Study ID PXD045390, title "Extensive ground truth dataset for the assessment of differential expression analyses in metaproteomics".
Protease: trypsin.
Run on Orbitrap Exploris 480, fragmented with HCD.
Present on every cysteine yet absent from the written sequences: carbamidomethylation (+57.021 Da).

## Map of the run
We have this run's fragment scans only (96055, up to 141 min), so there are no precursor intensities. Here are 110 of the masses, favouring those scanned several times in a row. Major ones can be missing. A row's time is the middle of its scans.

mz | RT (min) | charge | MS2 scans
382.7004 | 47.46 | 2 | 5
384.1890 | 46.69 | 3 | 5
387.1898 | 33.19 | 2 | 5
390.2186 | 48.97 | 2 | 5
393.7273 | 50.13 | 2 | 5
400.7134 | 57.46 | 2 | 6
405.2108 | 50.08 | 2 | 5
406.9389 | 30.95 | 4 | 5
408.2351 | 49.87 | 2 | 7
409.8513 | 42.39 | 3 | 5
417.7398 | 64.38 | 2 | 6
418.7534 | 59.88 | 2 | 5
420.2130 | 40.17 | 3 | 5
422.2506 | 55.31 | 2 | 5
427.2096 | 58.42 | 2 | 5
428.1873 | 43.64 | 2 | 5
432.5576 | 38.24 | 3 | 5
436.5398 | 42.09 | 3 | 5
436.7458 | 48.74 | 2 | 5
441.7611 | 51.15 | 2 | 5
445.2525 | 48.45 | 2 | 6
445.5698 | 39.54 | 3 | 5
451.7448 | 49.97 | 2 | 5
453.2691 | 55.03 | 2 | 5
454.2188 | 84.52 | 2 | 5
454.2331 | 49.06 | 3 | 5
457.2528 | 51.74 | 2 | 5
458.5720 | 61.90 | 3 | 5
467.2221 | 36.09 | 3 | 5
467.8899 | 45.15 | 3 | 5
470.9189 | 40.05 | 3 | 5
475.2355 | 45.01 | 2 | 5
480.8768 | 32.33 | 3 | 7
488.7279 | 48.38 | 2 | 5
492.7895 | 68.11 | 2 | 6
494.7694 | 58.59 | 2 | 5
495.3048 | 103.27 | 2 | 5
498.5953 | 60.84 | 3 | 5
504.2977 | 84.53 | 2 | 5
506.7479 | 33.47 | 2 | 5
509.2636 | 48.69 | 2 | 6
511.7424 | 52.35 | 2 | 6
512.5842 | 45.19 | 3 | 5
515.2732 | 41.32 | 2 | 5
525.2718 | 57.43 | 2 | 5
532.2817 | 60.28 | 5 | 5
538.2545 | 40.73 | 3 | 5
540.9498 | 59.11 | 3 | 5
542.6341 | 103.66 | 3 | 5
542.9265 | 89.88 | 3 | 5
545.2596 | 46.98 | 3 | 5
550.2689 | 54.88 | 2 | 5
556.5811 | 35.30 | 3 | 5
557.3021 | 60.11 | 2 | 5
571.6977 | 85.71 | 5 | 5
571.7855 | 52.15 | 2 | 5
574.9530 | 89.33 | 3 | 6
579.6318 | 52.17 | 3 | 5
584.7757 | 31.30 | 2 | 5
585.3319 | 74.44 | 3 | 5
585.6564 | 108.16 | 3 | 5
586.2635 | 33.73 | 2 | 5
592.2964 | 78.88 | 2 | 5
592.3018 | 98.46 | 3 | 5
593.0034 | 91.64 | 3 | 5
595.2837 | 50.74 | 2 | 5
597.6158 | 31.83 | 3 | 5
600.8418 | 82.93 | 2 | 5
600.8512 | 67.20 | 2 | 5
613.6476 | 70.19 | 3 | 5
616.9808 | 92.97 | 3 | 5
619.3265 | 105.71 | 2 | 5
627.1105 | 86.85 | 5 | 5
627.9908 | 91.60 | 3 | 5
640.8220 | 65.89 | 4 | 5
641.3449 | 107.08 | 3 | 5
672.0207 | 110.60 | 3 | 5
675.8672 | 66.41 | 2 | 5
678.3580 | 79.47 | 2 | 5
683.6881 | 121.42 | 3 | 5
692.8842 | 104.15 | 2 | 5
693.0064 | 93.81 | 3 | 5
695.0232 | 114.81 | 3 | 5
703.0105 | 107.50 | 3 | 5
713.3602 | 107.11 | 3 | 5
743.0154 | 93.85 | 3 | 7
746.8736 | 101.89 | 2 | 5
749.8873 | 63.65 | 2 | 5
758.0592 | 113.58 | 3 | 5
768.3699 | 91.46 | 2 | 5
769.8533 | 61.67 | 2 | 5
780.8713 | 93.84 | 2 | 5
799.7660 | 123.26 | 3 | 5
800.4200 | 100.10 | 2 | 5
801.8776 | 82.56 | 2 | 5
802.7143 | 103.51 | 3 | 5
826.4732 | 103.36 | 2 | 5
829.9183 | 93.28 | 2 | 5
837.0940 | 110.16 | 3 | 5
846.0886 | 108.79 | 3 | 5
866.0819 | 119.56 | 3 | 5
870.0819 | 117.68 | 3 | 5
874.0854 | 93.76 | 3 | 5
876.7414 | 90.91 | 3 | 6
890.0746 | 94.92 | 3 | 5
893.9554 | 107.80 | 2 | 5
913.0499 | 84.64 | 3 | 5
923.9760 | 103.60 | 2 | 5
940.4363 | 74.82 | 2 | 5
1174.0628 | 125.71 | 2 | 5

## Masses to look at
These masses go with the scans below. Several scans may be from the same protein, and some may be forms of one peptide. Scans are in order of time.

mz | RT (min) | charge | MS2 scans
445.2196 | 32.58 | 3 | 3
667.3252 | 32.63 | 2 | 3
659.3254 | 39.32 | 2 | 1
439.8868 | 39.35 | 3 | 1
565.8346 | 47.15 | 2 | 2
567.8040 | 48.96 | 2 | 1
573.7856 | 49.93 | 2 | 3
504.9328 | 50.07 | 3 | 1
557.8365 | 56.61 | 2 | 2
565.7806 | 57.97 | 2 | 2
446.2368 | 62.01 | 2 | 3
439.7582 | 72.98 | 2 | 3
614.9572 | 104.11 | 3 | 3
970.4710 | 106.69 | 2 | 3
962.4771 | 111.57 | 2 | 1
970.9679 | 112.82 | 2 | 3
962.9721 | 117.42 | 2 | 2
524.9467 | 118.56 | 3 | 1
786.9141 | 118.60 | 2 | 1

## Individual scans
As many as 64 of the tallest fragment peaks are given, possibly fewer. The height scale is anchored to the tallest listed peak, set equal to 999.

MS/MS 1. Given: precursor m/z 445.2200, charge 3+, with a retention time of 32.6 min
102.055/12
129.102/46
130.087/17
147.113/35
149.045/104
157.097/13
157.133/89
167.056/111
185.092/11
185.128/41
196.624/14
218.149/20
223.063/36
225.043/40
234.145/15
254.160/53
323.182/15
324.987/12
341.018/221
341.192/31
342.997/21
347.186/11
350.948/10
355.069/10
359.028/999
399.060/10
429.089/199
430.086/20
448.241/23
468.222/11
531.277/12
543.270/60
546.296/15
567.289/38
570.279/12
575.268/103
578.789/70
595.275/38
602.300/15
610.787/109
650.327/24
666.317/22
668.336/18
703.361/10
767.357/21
Candidates, best first:
1. RPSPETAM[Oxidation]TEAK [high, 90%]
Peak identities:
imm(E)	102.055
y1-H2O	129.102
y1-NH3	130.087
y1	147.113
y2	218.149
b2	254.160
b3-H2O	323.182
b3	341.192
y4	448.241
y5-CH4SO	531.277
b5	567.289
y5	595.275
b6-H2O	650.327
y6	666.317
b6	668.336
y7-CH4SO	703.361
y7	767.357

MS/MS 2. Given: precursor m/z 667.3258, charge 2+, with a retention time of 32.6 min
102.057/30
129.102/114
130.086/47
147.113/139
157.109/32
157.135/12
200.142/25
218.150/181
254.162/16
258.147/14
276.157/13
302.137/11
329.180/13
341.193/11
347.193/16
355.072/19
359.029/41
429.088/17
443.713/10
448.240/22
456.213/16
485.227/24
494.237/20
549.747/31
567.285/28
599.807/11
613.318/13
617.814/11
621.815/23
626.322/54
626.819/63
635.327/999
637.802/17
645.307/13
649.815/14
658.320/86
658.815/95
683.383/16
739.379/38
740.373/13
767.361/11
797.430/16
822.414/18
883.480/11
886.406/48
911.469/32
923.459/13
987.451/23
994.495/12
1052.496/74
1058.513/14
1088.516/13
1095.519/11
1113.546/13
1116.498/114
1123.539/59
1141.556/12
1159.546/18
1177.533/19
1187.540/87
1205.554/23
Same neutral mass as scan 1, in a different charge state and at about the same time. Recurring here: that scan's b2, b3, b5, y1, y2, y4 and y7.
Candidates, best first:
1. RPSPETAM[Oxidation]TEAK [very high, 99%]
Peak identities:
imm(E)	102.057
y1-H2O	129.102
y1-NH3	130.086
y1	147.113
y2-H2O	200.142
y2	218.150
b2	254.162
internal ETA	302.137
y3-H2O	329.180
b3	341.193
y3	347.193
b8^2+	443.713
y4	448.240
b9-H2O^2+	485.227
b9^2+	494.237
b10-H2O^2+	549.747
b5	567.285
parent-CH4SO^2+	635.327
parent-H2O^2+	658.320
parent-NH3^2+	658.815
b7	739.379
y7	767.361
b8-CH4SO	822.414
b8	886.406
b9-CH4SO	923.459
b9	987.451
b10-CH4SO	1052.496
y11-CH4SO	1113.546
b10	1116.498
b11-CH4SO	1123.539
y11-H2O	1159.546
y11	1177.533
b11	1187.540

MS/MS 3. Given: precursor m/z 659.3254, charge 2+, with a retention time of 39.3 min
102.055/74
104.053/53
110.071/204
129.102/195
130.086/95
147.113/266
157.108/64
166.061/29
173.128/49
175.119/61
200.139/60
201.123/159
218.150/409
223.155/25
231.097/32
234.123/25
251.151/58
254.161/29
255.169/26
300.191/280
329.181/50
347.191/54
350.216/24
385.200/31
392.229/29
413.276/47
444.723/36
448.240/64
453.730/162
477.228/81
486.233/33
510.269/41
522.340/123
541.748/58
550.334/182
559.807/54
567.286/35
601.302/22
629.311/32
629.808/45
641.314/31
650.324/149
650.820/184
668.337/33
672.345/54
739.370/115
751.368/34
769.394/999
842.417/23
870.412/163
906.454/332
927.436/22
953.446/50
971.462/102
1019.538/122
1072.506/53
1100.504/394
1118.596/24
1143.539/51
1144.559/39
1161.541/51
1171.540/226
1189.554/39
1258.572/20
Compared with scan 2, the neutral mass is about 16.00 Da lighter. The peaks in common include scan 2's b2, b5, b7, y1, y2, y3 and y4. Shifted by that mass, divided by the ion's charge: scan 2's b8 to 870.412, b9 to 971.462, b9^2+ to 486.233, b10 to 1100.504, b11 to 1171.540.
Candidates, best first:
1. RPSPETAMTEAK [very high, 99%]
Peak identities:
imm(E)	102.055
imm(M)	104.053
y1-H2O	129.102
y1-NH3	130.086
y1	147.113
y2-H2O	200.139
y2-NH3	201.123
y2	218.150
internal ET	231.097
b2	254.161
y3-H2O	329.181
y3	347.191
y4	448.240
b9-H2O^2+	477.228
b9^2+	486.233
b10-H2O^2+	541.748
b5	567.286
y6	650.324
parent-NH3^2+	650.820
b6	668.337
b7	739.370
y7	751.368
a8	842.417
b8	870.412
b9-H2O	953.446
b9	971.462
a10	1072.506
b10	1100.504
y11-H2O	1143.539
y11	1161.541
b11	1171.540

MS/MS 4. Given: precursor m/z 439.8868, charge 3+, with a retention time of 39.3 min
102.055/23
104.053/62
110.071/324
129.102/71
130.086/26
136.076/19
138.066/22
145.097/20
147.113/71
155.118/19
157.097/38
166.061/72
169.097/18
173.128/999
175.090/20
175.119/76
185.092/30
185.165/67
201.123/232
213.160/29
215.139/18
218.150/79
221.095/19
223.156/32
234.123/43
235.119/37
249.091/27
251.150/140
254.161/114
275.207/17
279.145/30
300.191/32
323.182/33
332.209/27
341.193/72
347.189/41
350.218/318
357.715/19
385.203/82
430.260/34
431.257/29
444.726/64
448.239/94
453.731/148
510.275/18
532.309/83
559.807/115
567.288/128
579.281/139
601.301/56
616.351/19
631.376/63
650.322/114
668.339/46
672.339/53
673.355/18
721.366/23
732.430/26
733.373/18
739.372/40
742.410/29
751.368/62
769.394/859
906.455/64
Same neutral mass as scan 3, in a different charge state and at about the same time. Shared peaks include that scan's b6, b7, y1, y2, y3, y4, y6 and y7.
Candidates, best first:
1. RPSPETAMTEAK [very high, 99%]
Peak identities:
imm(E)	102.055
imm(M)	104.053
y1-H2O	129.102
y1-NH3	130.086
y1	147.113
y2-NH3	201.123
y2	218.150
b2	254.161
b3-H2O	323.182
b3	341.193
y3	347.189
y4	448.239
b5	567.288
y5	579.281
y6	650.322
b6	668.339
b7-H2O	721.366
b7	739.372
y7	751.368

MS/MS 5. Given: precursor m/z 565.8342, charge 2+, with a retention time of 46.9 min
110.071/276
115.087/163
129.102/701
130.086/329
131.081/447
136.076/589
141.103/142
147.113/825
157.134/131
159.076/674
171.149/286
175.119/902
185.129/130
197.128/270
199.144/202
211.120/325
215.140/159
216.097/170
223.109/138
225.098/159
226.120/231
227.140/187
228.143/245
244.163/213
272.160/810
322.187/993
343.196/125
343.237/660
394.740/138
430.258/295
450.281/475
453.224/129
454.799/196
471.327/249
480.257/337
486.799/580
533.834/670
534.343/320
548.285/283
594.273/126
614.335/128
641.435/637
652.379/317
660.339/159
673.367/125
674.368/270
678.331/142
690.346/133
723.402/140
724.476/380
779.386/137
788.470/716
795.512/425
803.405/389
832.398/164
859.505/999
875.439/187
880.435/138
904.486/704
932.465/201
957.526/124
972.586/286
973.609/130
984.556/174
Candidates, best first:
1. SALAM[Oxidation]GLKPVK [very high, 99%]
Peak identities:
y1-H2O	129.102
y1-NH3	130.086
a2	131.081
y1	147.113
b2	159.076
a3	244.163
b3	272.160
b4	343.196
y3	343.237
y7^2+	394.740
y8^2+	430.258
y9-CH4SO^2+	454.799
y4	471.327
y9^2+	486.799
parent-CH4SO^2+	533.834
y6	641.435
b7	660.339
y7-CH4SO	724.476
y7	788.470
y8-CH4SO	795.512
y8	859.505
y9	972.586
b10	984.556

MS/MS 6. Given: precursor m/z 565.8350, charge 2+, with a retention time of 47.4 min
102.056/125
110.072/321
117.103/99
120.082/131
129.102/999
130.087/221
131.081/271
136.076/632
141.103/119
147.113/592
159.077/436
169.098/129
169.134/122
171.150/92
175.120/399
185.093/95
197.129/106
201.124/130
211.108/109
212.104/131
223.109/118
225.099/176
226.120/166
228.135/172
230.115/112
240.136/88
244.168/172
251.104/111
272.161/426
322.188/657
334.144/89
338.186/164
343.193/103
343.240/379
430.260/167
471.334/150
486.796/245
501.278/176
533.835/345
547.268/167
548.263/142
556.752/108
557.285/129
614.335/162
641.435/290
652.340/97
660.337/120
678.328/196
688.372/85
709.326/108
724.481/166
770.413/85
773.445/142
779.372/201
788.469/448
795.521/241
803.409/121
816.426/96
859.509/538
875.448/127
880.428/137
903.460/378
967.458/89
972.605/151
Same precursor as scan 5 and at about the same time. The peaks in common include that scan's y3, y4, y6, y7, y8, y8^2+, y9 and y9^2+.
Candidates, best first:
1. SALAM[Oxidation]GLKPVK [very high, 99%]
Peak identities:
y1-H2O	129.102
y1-NH3	130.087
a2	131.081
y1	147.113
b2	159.077
a3	244.168
b3	272.161
b4	343.193
y3	343.240
y8^2+	430.260
y4	471.334
y9^2+	486.796
parent-CH4SO^2+	533.835
y6	641.435
b7	660.337
b8-H2O	770.413
y7	788.469
y8	859.509
y9	972.605

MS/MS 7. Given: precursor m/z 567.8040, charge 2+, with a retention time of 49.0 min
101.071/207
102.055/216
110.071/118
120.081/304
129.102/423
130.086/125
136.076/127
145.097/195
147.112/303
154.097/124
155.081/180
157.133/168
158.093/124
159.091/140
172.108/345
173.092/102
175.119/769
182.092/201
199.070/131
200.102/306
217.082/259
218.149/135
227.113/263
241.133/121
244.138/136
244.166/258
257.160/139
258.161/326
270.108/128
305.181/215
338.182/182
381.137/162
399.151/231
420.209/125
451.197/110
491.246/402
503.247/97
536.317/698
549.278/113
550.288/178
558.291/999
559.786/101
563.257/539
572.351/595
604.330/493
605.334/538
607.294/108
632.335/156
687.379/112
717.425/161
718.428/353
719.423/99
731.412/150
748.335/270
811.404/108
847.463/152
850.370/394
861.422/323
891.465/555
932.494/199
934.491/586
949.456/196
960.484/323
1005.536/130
Candidates, best first:
1. SRGFDNALVR [very high, 99%]
Peak identities:
imm(F)	120.081
y1-NH3	158.093
y1	175.119
b2-NH3	227.113
b2	244.138
y2-NH3	257.160
b5	563.257
y5	572.351
y6	687.379
b7	748.335
b8	861.422
y8	891.465
a9	932.494
b9	960.484
Probable co-eluting peptide: QASEIIADSAK, charge 2, m/z 566.79; its peaks: y1 147.112, b2 200.102, y2 218.149, y3 305.181, y4 420.209, y5 491.246, y6 604.330

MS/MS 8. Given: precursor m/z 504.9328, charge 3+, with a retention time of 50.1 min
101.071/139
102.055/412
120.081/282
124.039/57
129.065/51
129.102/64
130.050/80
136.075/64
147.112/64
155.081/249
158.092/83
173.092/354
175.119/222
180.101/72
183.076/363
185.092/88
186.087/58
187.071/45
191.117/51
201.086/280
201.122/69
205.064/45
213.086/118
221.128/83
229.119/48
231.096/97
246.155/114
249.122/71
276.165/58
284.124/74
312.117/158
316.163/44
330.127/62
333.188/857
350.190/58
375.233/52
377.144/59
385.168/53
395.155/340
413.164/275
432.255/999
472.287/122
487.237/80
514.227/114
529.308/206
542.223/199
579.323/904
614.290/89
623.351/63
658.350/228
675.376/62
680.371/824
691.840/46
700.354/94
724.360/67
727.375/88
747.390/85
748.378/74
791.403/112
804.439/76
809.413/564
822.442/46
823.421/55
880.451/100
Candidates, best first:
1. LDDRNLQEGPVTR [high, 90%]
Peak identities:
imm(Q)	101.071
imm(E)	102.055
y1-NH3	158.092
y1	175.119
a2	201.122
b2	229.119
y2	276.165
y3	375.233
y4	472.287
y5	529.308
b5	614.290
y6	658.350
y12-NH3^2+	691.840
y12^2+	700.354
b6	727.375
Probable co-eluting peptide: EAETFVSAR, charge 2, m/z 505.25; its peaks: b2 201.086, y2 246.155, b3 330.127, y3 333.188, y4 432.255, y5 579.323, y6 680.371, y7 809.413, y8 880.451

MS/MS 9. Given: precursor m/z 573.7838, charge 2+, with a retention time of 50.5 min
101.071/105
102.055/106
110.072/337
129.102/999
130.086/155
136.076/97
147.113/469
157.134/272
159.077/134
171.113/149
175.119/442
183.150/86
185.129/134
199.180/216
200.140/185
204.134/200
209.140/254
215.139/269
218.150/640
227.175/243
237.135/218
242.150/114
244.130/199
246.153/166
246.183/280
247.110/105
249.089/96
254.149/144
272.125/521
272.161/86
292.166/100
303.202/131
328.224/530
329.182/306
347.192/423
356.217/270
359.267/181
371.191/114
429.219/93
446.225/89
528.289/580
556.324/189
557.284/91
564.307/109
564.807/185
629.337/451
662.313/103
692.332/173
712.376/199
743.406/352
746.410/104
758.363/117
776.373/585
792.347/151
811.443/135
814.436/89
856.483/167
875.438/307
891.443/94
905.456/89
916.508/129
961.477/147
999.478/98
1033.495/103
Candidates, best first:
1. DGVVM[Oxidation]TPAANR [very high, 99%]
Peak identities:
y1	175.119
a3	244.130
b3	272.125
b4	371.191
y8-H2O^2+	429.219
y5	528.289
y6	629.337
y7-CH4SO	712.376
y7-H2O	758.363
y7	776.373
y8-CH4SO	811.443
y8	875.438

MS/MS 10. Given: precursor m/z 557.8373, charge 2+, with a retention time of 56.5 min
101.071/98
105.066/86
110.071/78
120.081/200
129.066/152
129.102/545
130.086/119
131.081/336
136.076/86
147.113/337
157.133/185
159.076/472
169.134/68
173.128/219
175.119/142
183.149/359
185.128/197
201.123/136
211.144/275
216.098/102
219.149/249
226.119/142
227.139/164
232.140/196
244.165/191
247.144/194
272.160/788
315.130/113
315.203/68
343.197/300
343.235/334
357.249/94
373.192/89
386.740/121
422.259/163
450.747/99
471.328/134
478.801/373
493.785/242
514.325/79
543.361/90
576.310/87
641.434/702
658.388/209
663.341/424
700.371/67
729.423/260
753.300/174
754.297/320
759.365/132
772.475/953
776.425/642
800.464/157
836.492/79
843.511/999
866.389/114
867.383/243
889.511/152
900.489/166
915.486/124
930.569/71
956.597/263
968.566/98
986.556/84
Relative to scan 5, this peptide measures about 15.99 Da lighter. Shared peaks include scan 5's b2, b3, b4, y1, y3, y4 and y6. Moved by the same mass, divided by the ion's charge: scan 5's b10 to 968.566, y7 to 772.475, y7^2+ to 386.740, y8 to 843.511, y8^2+ to 422.259.
Candidates, best first:
1. SALAMGLKPVK [very high, 99%]
Peak identities:
y1-H2O	129.102
y1-NH3	130.086
a2	131.081
y1	147.113
internal AL-CO	157.133
b2	159.076
internal AL	185.128
a3	244.165
b3	272.160
a4	315.203
b4	343.197
y3	343.235
internal LAMG	373.192
y7^2+	386.740
y8^2+	422.259
y4	471.328
y9^2+	478.801
y10^2+	514.325
y6	641.434
y7	772.475
y8	843.511
y9	956.597
b10	968.566
Probable co-eluting peptide: AGADAADAVVVR, charge 2, m/z 557.79; its peaks: b2 129.066, y1 175.119, b4 315.130, y5 543.361, y6 658.388, y7 729.423, y8 800.464, y9 915.486

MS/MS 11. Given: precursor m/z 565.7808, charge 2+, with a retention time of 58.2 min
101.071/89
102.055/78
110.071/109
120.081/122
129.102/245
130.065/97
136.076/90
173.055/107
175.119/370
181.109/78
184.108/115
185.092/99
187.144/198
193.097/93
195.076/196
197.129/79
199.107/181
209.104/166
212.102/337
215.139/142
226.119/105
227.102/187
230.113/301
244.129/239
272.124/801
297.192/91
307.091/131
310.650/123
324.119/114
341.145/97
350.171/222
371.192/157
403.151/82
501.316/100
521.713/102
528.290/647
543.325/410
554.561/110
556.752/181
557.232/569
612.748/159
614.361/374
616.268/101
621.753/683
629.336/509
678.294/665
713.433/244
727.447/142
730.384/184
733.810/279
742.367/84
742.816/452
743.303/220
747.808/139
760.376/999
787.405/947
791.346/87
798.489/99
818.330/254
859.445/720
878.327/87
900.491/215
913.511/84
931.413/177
Against scan 9, the neutral mass is about 16.01 Da lighter. Recurring here: that scan's b3, b4, y1, y5 and y6. Moved by the same mass: that scan's y7 to 760.376, y8 to 859.445.
Candidates, best first:
1. DGVVMTPAANR [high, 90%]
Peak identities:
b2	173.055
y1	175.119
a3	244.129
b3	272.124
b4	371.192
y5	528.290
y6	629.336
y7-H2O	742.367
y7	760.376
y8	859.445

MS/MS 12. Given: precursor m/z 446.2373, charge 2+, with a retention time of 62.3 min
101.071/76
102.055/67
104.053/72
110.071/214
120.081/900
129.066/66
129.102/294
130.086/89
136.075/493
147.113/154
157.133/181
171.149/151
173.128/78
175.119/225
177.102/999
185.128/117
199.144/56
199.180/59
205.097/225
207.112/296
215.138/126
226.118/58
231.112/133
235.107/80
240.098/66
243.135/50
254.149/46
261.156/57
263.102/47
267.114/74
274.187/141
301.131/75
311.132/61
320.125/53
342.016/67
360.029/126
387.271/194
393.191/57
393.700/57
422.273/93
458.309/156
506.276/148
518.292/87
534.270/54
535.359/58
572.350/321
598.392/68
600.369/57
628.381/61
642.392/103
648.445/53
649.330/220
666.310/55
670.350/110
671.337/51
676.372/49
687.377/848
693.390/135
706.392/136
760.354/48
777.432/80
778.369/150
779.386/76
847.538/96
Relative to scan 7, the neutral mass is about 243.13 Da lighter. Recurring here: that scan's y1, y5 and y6. Shifted by that mass: that scan's b5 to 320.125 (b3 here).
Candidates, best first:
1. GFDNALVR [very high, 99%]
Peak identities:
imm(F)	120.081
internal AL-CO	157.133
y1	175.119
a2	177.102
internal AL	185.128
b2	205.097
internal FD	263.102
y2	274.187
b3	320.125
y3	387.271
y4	458.309
y5	572.350
y6-NH3	670.350
y6	687.377
Probable co-eluting peptide: AYEQAQLIFKK, charge 3, m/z 446.92; its peaks: y1 147.113, b2 235.107, y3 422.273, y4 535.359, y5 648.445, y7 847.538

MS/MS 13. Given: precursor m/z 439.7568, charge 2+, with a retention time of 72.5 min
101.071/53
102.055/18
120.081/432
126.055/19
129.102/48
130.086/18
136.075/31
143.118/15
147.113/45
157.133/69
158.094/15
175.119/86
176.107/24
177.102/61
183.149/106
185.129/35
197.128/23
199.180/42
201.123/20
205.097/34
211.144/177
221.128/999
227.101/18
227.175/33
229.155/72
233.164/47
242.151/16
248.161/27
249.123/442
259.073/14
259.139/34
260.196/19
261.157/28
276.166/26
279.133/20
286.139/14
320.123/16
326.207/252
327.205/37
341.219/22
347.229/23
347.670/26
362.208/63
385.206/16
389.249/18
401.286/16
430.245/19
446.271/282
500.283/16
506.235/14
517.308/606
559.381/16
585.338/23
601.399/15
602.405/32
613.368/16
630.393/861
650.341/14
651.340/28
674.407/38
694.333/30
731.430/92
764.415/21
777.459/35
Candidates, best first:
1. TFLAGITR [very high, 99%]
Peak identities:
imm(F)	120.081
internal LA-CO	157.133
y1-NH3	158.094
y1	175.119
internal LA	185.129
a2	221.128
internal FL-CO	233.164
internal LAG	242.151
b2	249.123
y2-NH3	259.139
internal FL	261.157
y2	276.166
b3	362.208
y3	389.249
y4	446.271
y5-NH3	500.283
y5	517.308
b6-H2O	585.338
y6-NH3	613.368
y6	630.393
y7	777.459
Probable co-eluting peptide: FGDLVVTK, charge 2, m/z 439.75; its peaks: y1 147.113, b2 205.097, y2 248.161, b3 320.123, y3 347.229, y5 559.381, y6 674.407, y7 731.430

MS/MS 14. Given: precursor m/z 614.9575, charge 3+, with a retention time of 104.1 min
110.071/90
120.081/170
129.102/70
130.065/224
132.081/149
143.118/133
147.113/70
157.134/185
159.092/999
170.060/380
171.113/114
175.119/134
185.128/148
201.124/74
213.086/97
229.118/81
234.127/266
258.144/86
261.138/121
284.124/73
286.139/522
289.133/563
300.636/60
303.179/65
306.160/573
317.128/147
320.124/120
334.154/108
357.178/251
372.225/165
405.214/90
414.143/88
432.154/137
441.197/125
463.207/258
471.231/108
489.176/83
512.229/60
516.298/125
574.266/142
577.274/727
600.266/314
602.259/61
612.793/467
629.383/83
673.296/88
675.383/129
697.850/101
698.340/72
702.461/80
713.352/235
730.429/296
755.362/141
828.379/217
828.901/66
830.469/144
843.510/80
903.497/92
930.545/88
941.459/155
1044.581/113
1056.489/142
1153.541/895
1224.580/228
Candidates, best first:
1. WFDGIAPDLDLHCQR [very high, 99%]
Peak identities:
imm(H)	110.071
imm(F)	120.081
internal GI-CO	143.118
imm(W)	159.092
internal GI	171.113
y1	175.119
internal DL-CO	201.124
internal PD	213.086
internal DL	229.118
internal APD	284.124
internal DGI	286.139
y4^2+	300.636
y2	303.179
a2	306.160
internal FDG	320.124
b2	334.154
y5^2+	357.178
internal PDLD	441.197
y3	463.207
y7^2+	471.231
y9^2+	577.274
y4	600.266
y10^2+	612.793
y12^2+	697.850
y5	713.352
y13^2+	755.362
y6	828.379
y14^2+	828.901
y7	941.459
y8	1056.489
y9	1153.541
y10	1224.580
Probable co-eluting peptide: ALNSLTLPMIR, charge 2, m/z 614.86; its peaks: b2 185.128, y4 516.298, y5 629.383, y6 730.429, y7 843.510, y8 930.545, y9 1044.581

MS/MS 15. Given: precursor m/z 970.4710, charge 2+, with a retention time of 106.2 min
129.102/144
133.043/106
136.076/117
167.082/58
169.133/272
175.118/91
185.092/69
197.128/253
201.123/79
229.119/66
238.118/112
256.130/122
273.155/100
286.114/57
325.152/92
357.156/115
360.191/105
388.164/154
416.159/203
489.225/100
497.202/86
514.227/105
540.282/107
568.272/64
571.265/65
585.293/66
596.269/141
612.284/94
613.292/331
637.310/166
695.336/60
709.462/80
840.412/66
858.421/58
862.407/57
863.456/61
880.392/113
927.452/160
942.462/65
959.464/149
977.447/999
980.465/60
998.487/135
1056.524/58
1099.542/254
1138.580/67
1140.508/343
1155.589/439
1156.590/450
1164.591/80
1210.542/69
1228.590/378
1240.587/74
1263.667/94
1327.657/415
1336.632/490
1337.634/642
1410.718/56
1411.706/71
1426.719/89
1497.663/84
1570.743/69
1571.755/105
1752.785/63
Candidates, best first:
1. DLNGNVVETASSNVFM[Oxidation]VK [very high, 99%]
Peak identities:
y1-H2O	129.102
a2	201.123
b2	229.119
internal NGN	286.114
b3-H2O	325.152
b5-NH3	497.202
b5	514.227
y4	540.282
a6	585.293
b6-NH3	596.269
b6	613.292
b7-NH3	695.336
y7	840.412
y8-CH4SO	863.456
y8	927.452
b9	942.462
y9	998.487
y10	1099.542
y11-CH4SO	1164.591
y11	1228.590
y12	1327.657
y13	1426.719

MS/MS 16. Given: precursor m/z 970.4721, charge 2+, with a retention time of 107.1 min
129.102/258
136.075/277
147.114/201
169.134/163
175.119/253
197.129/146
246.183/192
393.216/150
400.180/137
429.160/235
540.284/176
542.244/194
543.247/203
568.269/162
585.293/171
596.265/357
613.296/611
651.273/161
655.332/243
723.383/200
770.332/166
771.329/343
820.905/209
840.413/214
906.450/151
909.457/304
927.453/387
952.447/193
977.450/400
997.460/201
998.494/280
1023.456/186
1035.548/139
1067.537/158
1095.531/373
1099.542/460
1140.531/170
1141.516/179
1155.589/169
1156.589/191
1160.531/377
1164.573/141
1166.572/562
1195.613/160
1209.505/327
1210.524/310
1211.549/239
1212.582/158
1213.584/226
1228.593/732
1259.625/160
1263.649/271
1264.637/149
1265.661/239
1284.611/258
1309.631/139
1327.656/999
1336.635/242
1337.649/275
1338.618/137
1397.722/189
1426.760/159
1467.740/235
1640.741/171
Same precursor as scan 15. Recurring here: scan 15's b6, y4, y7, y8, y9, y10, y11 and y12.
Candidates, best first:
1. DLNGNVVETASSNVFM[Oxidation]VK [very high, 99%]
Peak identities:
y1-H2O	129.102
y1	147.114
y2	246.183
y3	393.216
b4	400.180
y4	540.284
b6-NH3	596.265
b6	613.296
y12-H2O^2+	655.332
y7	840.413
y8-H2O	909.457
y8	927.453
y9	998.494
y10-CH4SO	1035.548
y10	1099.542
y11-NH3	1211.549
y11	1228.593
y12-CH4SO	1263.649
y12-H2O	1309.631
y12	1327.656

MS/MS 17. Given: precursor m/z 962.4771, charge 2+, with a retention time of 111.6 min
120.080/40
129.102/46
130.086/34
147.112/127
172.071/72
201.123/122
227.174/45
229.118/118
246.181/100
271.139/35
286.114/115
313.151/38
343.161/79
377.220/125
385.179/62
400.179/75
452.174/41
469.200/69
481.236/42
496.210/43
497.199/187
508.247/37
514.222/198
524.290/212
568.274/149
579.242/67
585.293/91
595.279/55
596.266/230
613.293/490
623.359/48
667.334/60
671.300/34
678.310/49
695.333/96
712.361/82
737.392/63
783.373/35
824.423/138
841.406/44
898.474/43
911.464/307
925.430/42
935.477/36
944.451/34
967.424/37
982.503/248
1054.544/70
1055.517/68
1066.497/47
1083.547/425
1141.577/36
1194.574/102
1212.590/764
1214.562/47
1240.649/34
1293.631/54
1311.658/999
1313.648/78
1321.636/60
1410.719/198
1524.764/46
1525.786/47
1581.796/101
Against scan 15, this peptide measures about 15.99 Da lighter. Shared peaks include scan 15's b2, b5 and b6. Shifted by that mass: that scan's y4 to 524.290, y7 to 824.423, y8 to 911.464, y9 to 982.503, y10 to 1083.547.
Candidates, best first:
1. DLNGNVVETASSNVFMVK [very high, 99%]
Peak identities:
imm(F)	120.080
y1-H2O	129.102
y1-NH3	130.086
y1	147.112
internal NG	172.071
a2	201.123
b2	229.118
y2	246.181
internal GNV	271.139
internal NGN	286.114
b3	343.161
y3	377.220
internal NGNV	385.179
b4	400.179
b5-H2O	496.210
b5-NH3	497.199
b5	514.222
y4	524.290
a6	585.293
b6-H2O	595.279
b6-NH3	596.266
b6	613.293
y5	623.359
b7-NH3	695.333
b7	712.361
y6	737.392
y7	824.423
b8	841.406
y8	911.464
b9-NH3	925.430
y9	982.503
y10	1083.547
y11-H2O	1194.574
y11	1212.590
y12-H2O	1293.631
y12	1311.658
y13	1410.719
y14	1524.764
y15	1581.796

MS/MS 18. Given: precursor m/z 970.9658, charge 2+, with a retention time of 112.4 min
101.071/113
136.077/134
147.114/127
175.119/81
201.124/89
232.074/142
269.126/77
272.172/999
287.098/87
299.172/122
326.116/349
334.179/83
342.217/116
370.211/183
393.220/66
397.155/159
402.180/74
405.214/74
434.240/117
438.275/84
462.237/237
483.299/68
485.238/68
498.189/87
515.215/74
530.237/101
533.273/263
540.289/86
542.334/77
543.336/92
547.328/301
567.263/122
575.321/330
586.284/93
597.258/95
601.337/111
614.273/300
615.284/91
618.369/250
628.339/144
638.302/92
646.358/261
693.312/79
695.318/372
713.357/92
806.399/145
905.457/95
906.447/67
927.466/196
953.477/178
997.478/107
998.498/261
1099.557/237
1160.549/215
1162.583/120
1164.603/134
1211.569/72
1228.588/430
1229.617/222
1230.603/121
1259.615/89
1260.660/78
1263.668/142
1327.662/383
Against scan 16, the neutral mass is about 0.99 Da heavier. Shared peaks include scan 16's y1, y3, y4, y8, y9, y10, y11 and y12. Shifted by that mass: scan 16's b6 to 614.273.
Candidates, best first:
1. DLN[Deamidated]GNVVETASSNVFM[Oxidation]VK [high, 90%]
Peak identities:
y1	147.114
a2	201.124
internal N[Deamidated]GN	287.098
internal GNVV	370.211
y3	393.220
b5-NH3	498.189
b5	515.215
y4	540.289
a6	586.284
b6-NH3	597.258
b6	614.273
b7	713.357
y8	927.466
y9	998.498
y10	1099.557
y11-CH4SO	1164.603
y11-NH3	1211.569
y11	1228.588
y12-CH4SO	1263.668
y12	1327.662

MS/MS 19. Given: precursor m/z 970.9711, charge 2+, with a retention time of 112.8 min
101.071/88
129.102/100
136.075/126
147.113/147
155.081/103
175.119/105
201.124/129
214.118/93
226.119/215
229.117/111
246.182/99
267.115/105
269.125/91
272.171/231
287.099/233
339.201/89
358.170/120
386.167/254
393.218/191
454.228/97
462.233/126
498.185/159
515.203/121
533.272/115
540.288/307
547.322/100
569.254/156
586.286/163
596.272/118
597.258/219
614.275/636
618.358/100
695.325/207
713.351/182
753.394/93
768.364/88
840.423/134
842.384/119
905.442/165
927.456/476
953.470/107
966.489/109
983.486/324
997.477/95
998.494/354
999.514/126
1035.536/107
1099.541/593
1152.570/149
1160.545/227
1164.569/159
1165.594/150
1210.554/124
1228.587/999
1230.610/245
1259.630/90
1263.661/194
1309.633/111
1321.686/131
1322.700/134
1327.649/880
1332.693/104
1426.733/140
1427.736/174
The same precursor as scan 18 and at about the same time. Shared peaks include that scan's y1, y3, y4, y8, y9, y10, y11 and y12.
Candidates, best first:
1. DLN[Deamidated]GNVVETASSNVFM[Oxidation]VK [high, 95%]
Peak identities:
y1-H2O	129.102
y1	147.113
a2	201.124
internal NV	214.118
b2	229.117
y2	246.182
internal N[Deamidated]GN	287.099
internal N[Deamidated]GNV	386.167
y3	393.218
b5-NH3	498.185
b5	515.203
y4	540.288
b6-H2O	596.272
b6-NH3	597.258
b6	614.275
b7-H2O	695.325
b7	713.351
y6	753.394
y7	840.423
b8	842.384
y8	927.456
y9	998.494
y10	1099.541
y11-H2O	1210.554
y11	1228.587
y12-CH4SO	1263.661
y12-H2O	1309.633
y12	1327.649
y13	1426.733
y13 iso1	1427.736

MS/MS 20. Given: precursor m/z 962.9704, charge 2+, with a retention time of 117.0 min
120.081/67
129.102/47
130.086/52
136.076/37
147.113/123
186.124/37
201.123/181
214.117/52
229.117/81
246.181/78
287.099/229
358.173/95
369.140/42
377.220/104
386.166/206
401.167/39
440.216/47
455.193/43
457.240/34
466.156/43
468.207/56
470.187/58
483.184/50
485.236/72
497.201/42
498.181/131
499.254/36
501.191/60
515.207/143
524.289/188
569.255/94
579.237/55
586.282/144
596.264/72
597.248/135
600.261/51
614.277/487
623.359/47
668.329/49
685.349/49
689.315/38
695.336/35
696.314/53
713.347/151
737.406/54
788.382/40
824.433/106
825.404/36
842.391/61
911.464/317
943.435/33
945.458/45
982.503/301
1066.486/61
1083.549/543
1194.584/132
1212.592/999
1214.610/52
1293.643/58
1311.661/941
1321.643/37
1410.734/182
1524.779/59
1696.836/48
Relative to scan 17, this peptide measures about 0.99 Da heavier. Shared peaks include scan 17's y7, y8, y9, y10, y11, y12, y13 and y14. Shifted by that mass: scan 17's b4 to 401.167, b5 to 515.207, b6 to 614.277, b7 to 713.347, b8 to 842.391.
Candidates, best first:
1. DLN[Deamidated]GNVVETASSNVFMVK [very high, 98%]
Peak identities:
imm(F)	120.081
y1-H2O	129.102
y1-NH3	130.086
y1	147.113
internal NV-CO	186.124
a2	201.123
internal NV	214.117
b2	229.117
y2	246.181
internal N[Deamidated]GN	287.099
y3	377.220
internal N[Deamidated]GNV	386.166
b4	401.167
b5-H2O	497.201
b5-NH3	498.181
b5	515.207
y4	524.289
a6	586.282
b6-H2O	596.264
b6-NH3	597.248
b6	614.277
y5	623.359
a7	685.349
b7-H2O	695.336
b7-NH3	696.314
b7	713.347
y6	737.406
y7	824.433
b8	842.391
y8	911.464
b9	943.435
y9	982.503
y10	1083.549
y11-H2O	1194.584
y11	1212.592
y12-H2O	1293.643
y12	1311.661
y13	1410.734
y14	1524.779
y16	1696.836

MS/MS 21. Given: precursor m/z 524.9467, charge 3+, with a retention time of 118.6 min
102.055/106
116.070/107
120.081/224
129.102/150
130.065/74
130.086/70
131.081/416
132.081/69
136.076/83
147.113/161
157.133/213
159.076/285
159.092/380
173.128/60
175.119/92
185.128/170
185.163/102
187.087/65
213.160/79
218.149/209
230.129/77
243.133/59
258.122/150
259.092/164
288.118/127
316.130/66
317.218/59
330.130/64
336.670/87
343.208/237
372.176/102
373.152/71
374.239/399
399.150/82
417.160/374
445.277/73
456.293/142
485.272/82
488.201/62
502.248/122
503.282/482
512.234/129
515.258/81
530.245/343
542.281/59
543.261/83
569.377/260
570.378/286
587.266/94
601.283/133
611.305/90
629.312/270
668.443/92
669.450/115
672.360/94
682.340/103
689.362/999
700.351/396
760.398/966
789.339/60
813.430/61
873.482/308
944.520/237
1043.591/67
Candidates, best first:
1. SAEEIVALAWEGVAK [very high, 99%]
Peak identities:
imm(E)	102.055
y1-H2O	129.102
y1-NH3	130.086
a2	131.081
y1	147.113
internal AL-CO	157.133
b2	159.076
imm(W)	159.092
internal AL	185.128
internal IV-CO	185.163
internal IV	213.160
y2	218.149
internal AW-CO	230.129
internal EI	243.133
internal AW	258.122
internal EE	259.092
b3	288.118
internal WE	316.130
y3	317.218
internal AEE	330.130
y6-NH3^2+	336.670
internal EEI	372.176
internal WEG	373.152
y4	374.239
b4-H2O	399.150
b4	417.160
y5-H2O	485.272
a5	502.248
y5	503.282
b5-H2O	512.234
b5	530.245
b6-H2O	611.305
b6	629.312
a7	672.360
b7-H2O	682.340
y6	689.362
b7	700.351
y7	760.398
b8	813.430
y8	873.482
y9	944.520
y10	1043.591
Probable co-eluting peptide: SDSNLDGVLVLIPAR, charge 3, m/z 523.63; its peaks: y1 175.119, y3 343.208, y4 456.293, y5 569.377, y6 668.443

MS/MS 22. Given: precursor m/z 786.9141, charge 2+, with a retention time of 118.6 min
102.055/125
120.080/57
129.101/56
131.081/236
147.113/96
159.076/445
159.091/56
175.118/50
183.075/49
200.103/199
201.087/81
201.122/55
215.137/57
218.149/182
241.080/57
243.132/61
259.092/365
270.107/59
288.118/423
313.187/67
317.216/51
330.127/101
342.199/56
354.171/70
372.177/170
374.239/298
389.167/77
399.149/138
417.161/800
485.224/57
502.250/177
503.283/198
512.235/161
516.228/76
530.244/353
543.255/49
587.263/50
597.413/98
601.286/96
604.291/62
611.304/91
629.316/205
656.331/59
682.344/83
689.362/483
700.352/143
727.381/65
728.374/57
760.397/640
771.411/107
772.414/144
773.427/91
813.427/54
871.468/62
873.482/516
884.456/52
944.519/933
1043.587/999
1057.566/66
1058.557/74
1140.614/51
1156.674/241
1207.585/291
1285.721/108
Same neutral mass as scan 21, at another charge and at about the same time. Shared peaks include that scan's y3, y4, y5, y6, y7, y8, y9 and y10.
Candidates, best first:
1. SAEEIVALAWEGVAK [very high, 99%]
Peak identities:
imm(E)	102.055
y1-H2O	129.101
a2	131.081
y1	147.113
b2	159.076
imm(W)	159.091
internal AE-H2O	183.075
internal AE	201.087
y2-NH3	201.122
internal EI-CO	215.137
y2	218.149
internal EE-H2O	241.080
internal EI	243.132
internal EE	259.092
b3-H2O	270.107
b3	288.118
y3	317.216
internal AEE	330.127
internal EIV	342.199
internal EEI	372.177
y4	374.239
a4	389.167
b4-H2O	399.149
b4	417.161
a5	502.250
y5	503.283
b5-H2O	512.235
b5	530.244
b6-H2O	611.304
b6	629.316
b7-H2O	682.344
y6	689.362
b7	700.352
y7	760.397
b8	813.427
y8	873.482
y9	944.519
y10	1043.587
y11	1156.674
y12	1285.721

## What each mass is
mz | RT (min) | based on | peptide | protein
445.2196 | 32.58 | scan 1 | RPSPETAM[Oxidation]TEAK | ilvE
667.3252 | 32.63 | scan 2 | RPSPETAM[Oxidation]TEAK | ilvE
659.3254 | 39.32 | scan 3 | RPSPETAMTEAK | ilvE
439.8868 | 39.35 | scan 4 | RPSPETAMTEAK | ilvE
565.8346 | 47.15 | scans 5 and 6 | SALAM[Oxidation]GLKPVK | ilvE
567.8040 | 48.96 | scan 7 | SRGFDNALVR | ilvE
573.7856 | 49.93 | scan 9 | DGVVM[Oxidation]TPAANR | ilvE
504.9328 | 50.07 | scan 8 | LDDRNLQEGPVTR | ilvE
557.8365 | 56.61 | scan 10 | SALAMGLKPVK | ilvE
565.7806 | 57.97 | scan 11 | DGVVMTPAANR | ilvE
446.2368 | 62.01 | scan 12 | GFDNALVR | ilvE
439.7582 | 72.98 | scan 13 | TFLAGITR | ilvE
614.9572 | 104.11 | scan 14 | WFDGIAPDLDLHCQR | ilvE
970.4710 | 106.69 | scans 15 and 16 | DLNGNVVETASSNVFM[Oxidation]VK | ilvE
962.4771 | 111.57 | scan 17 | DLNGNVVETASSNVFMVK | ilvE
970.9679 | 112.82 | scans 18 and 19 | DLN[Deamidated]GNVVETASSNVFM[Oxidation]VK | ilvE
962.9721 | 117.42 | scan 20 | DLN[Deamidated]GNVVETASSNVFMVK | ilvE
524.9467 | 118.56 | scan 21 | SAEEIVALAWEGVAK | ilvE
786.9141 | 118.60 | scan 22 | SAEEIVALAWEGVAK | ilvE

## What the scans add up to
- Scans 1, 2, 3, 4, 5, 6, 7, 8, 9, 10, 11, 12, 13, 14, 15, 16, 17, 18, 19, 20, 21 and 22: 10 peptides of Probable branched-chain-amino-acid aminotransferase (ilvE, Q1MJN7, Rhizobium johnstonii). These scans cover residues 46-60, 64-89, 146-157, 174-220 and 265-277 of its 295 residues.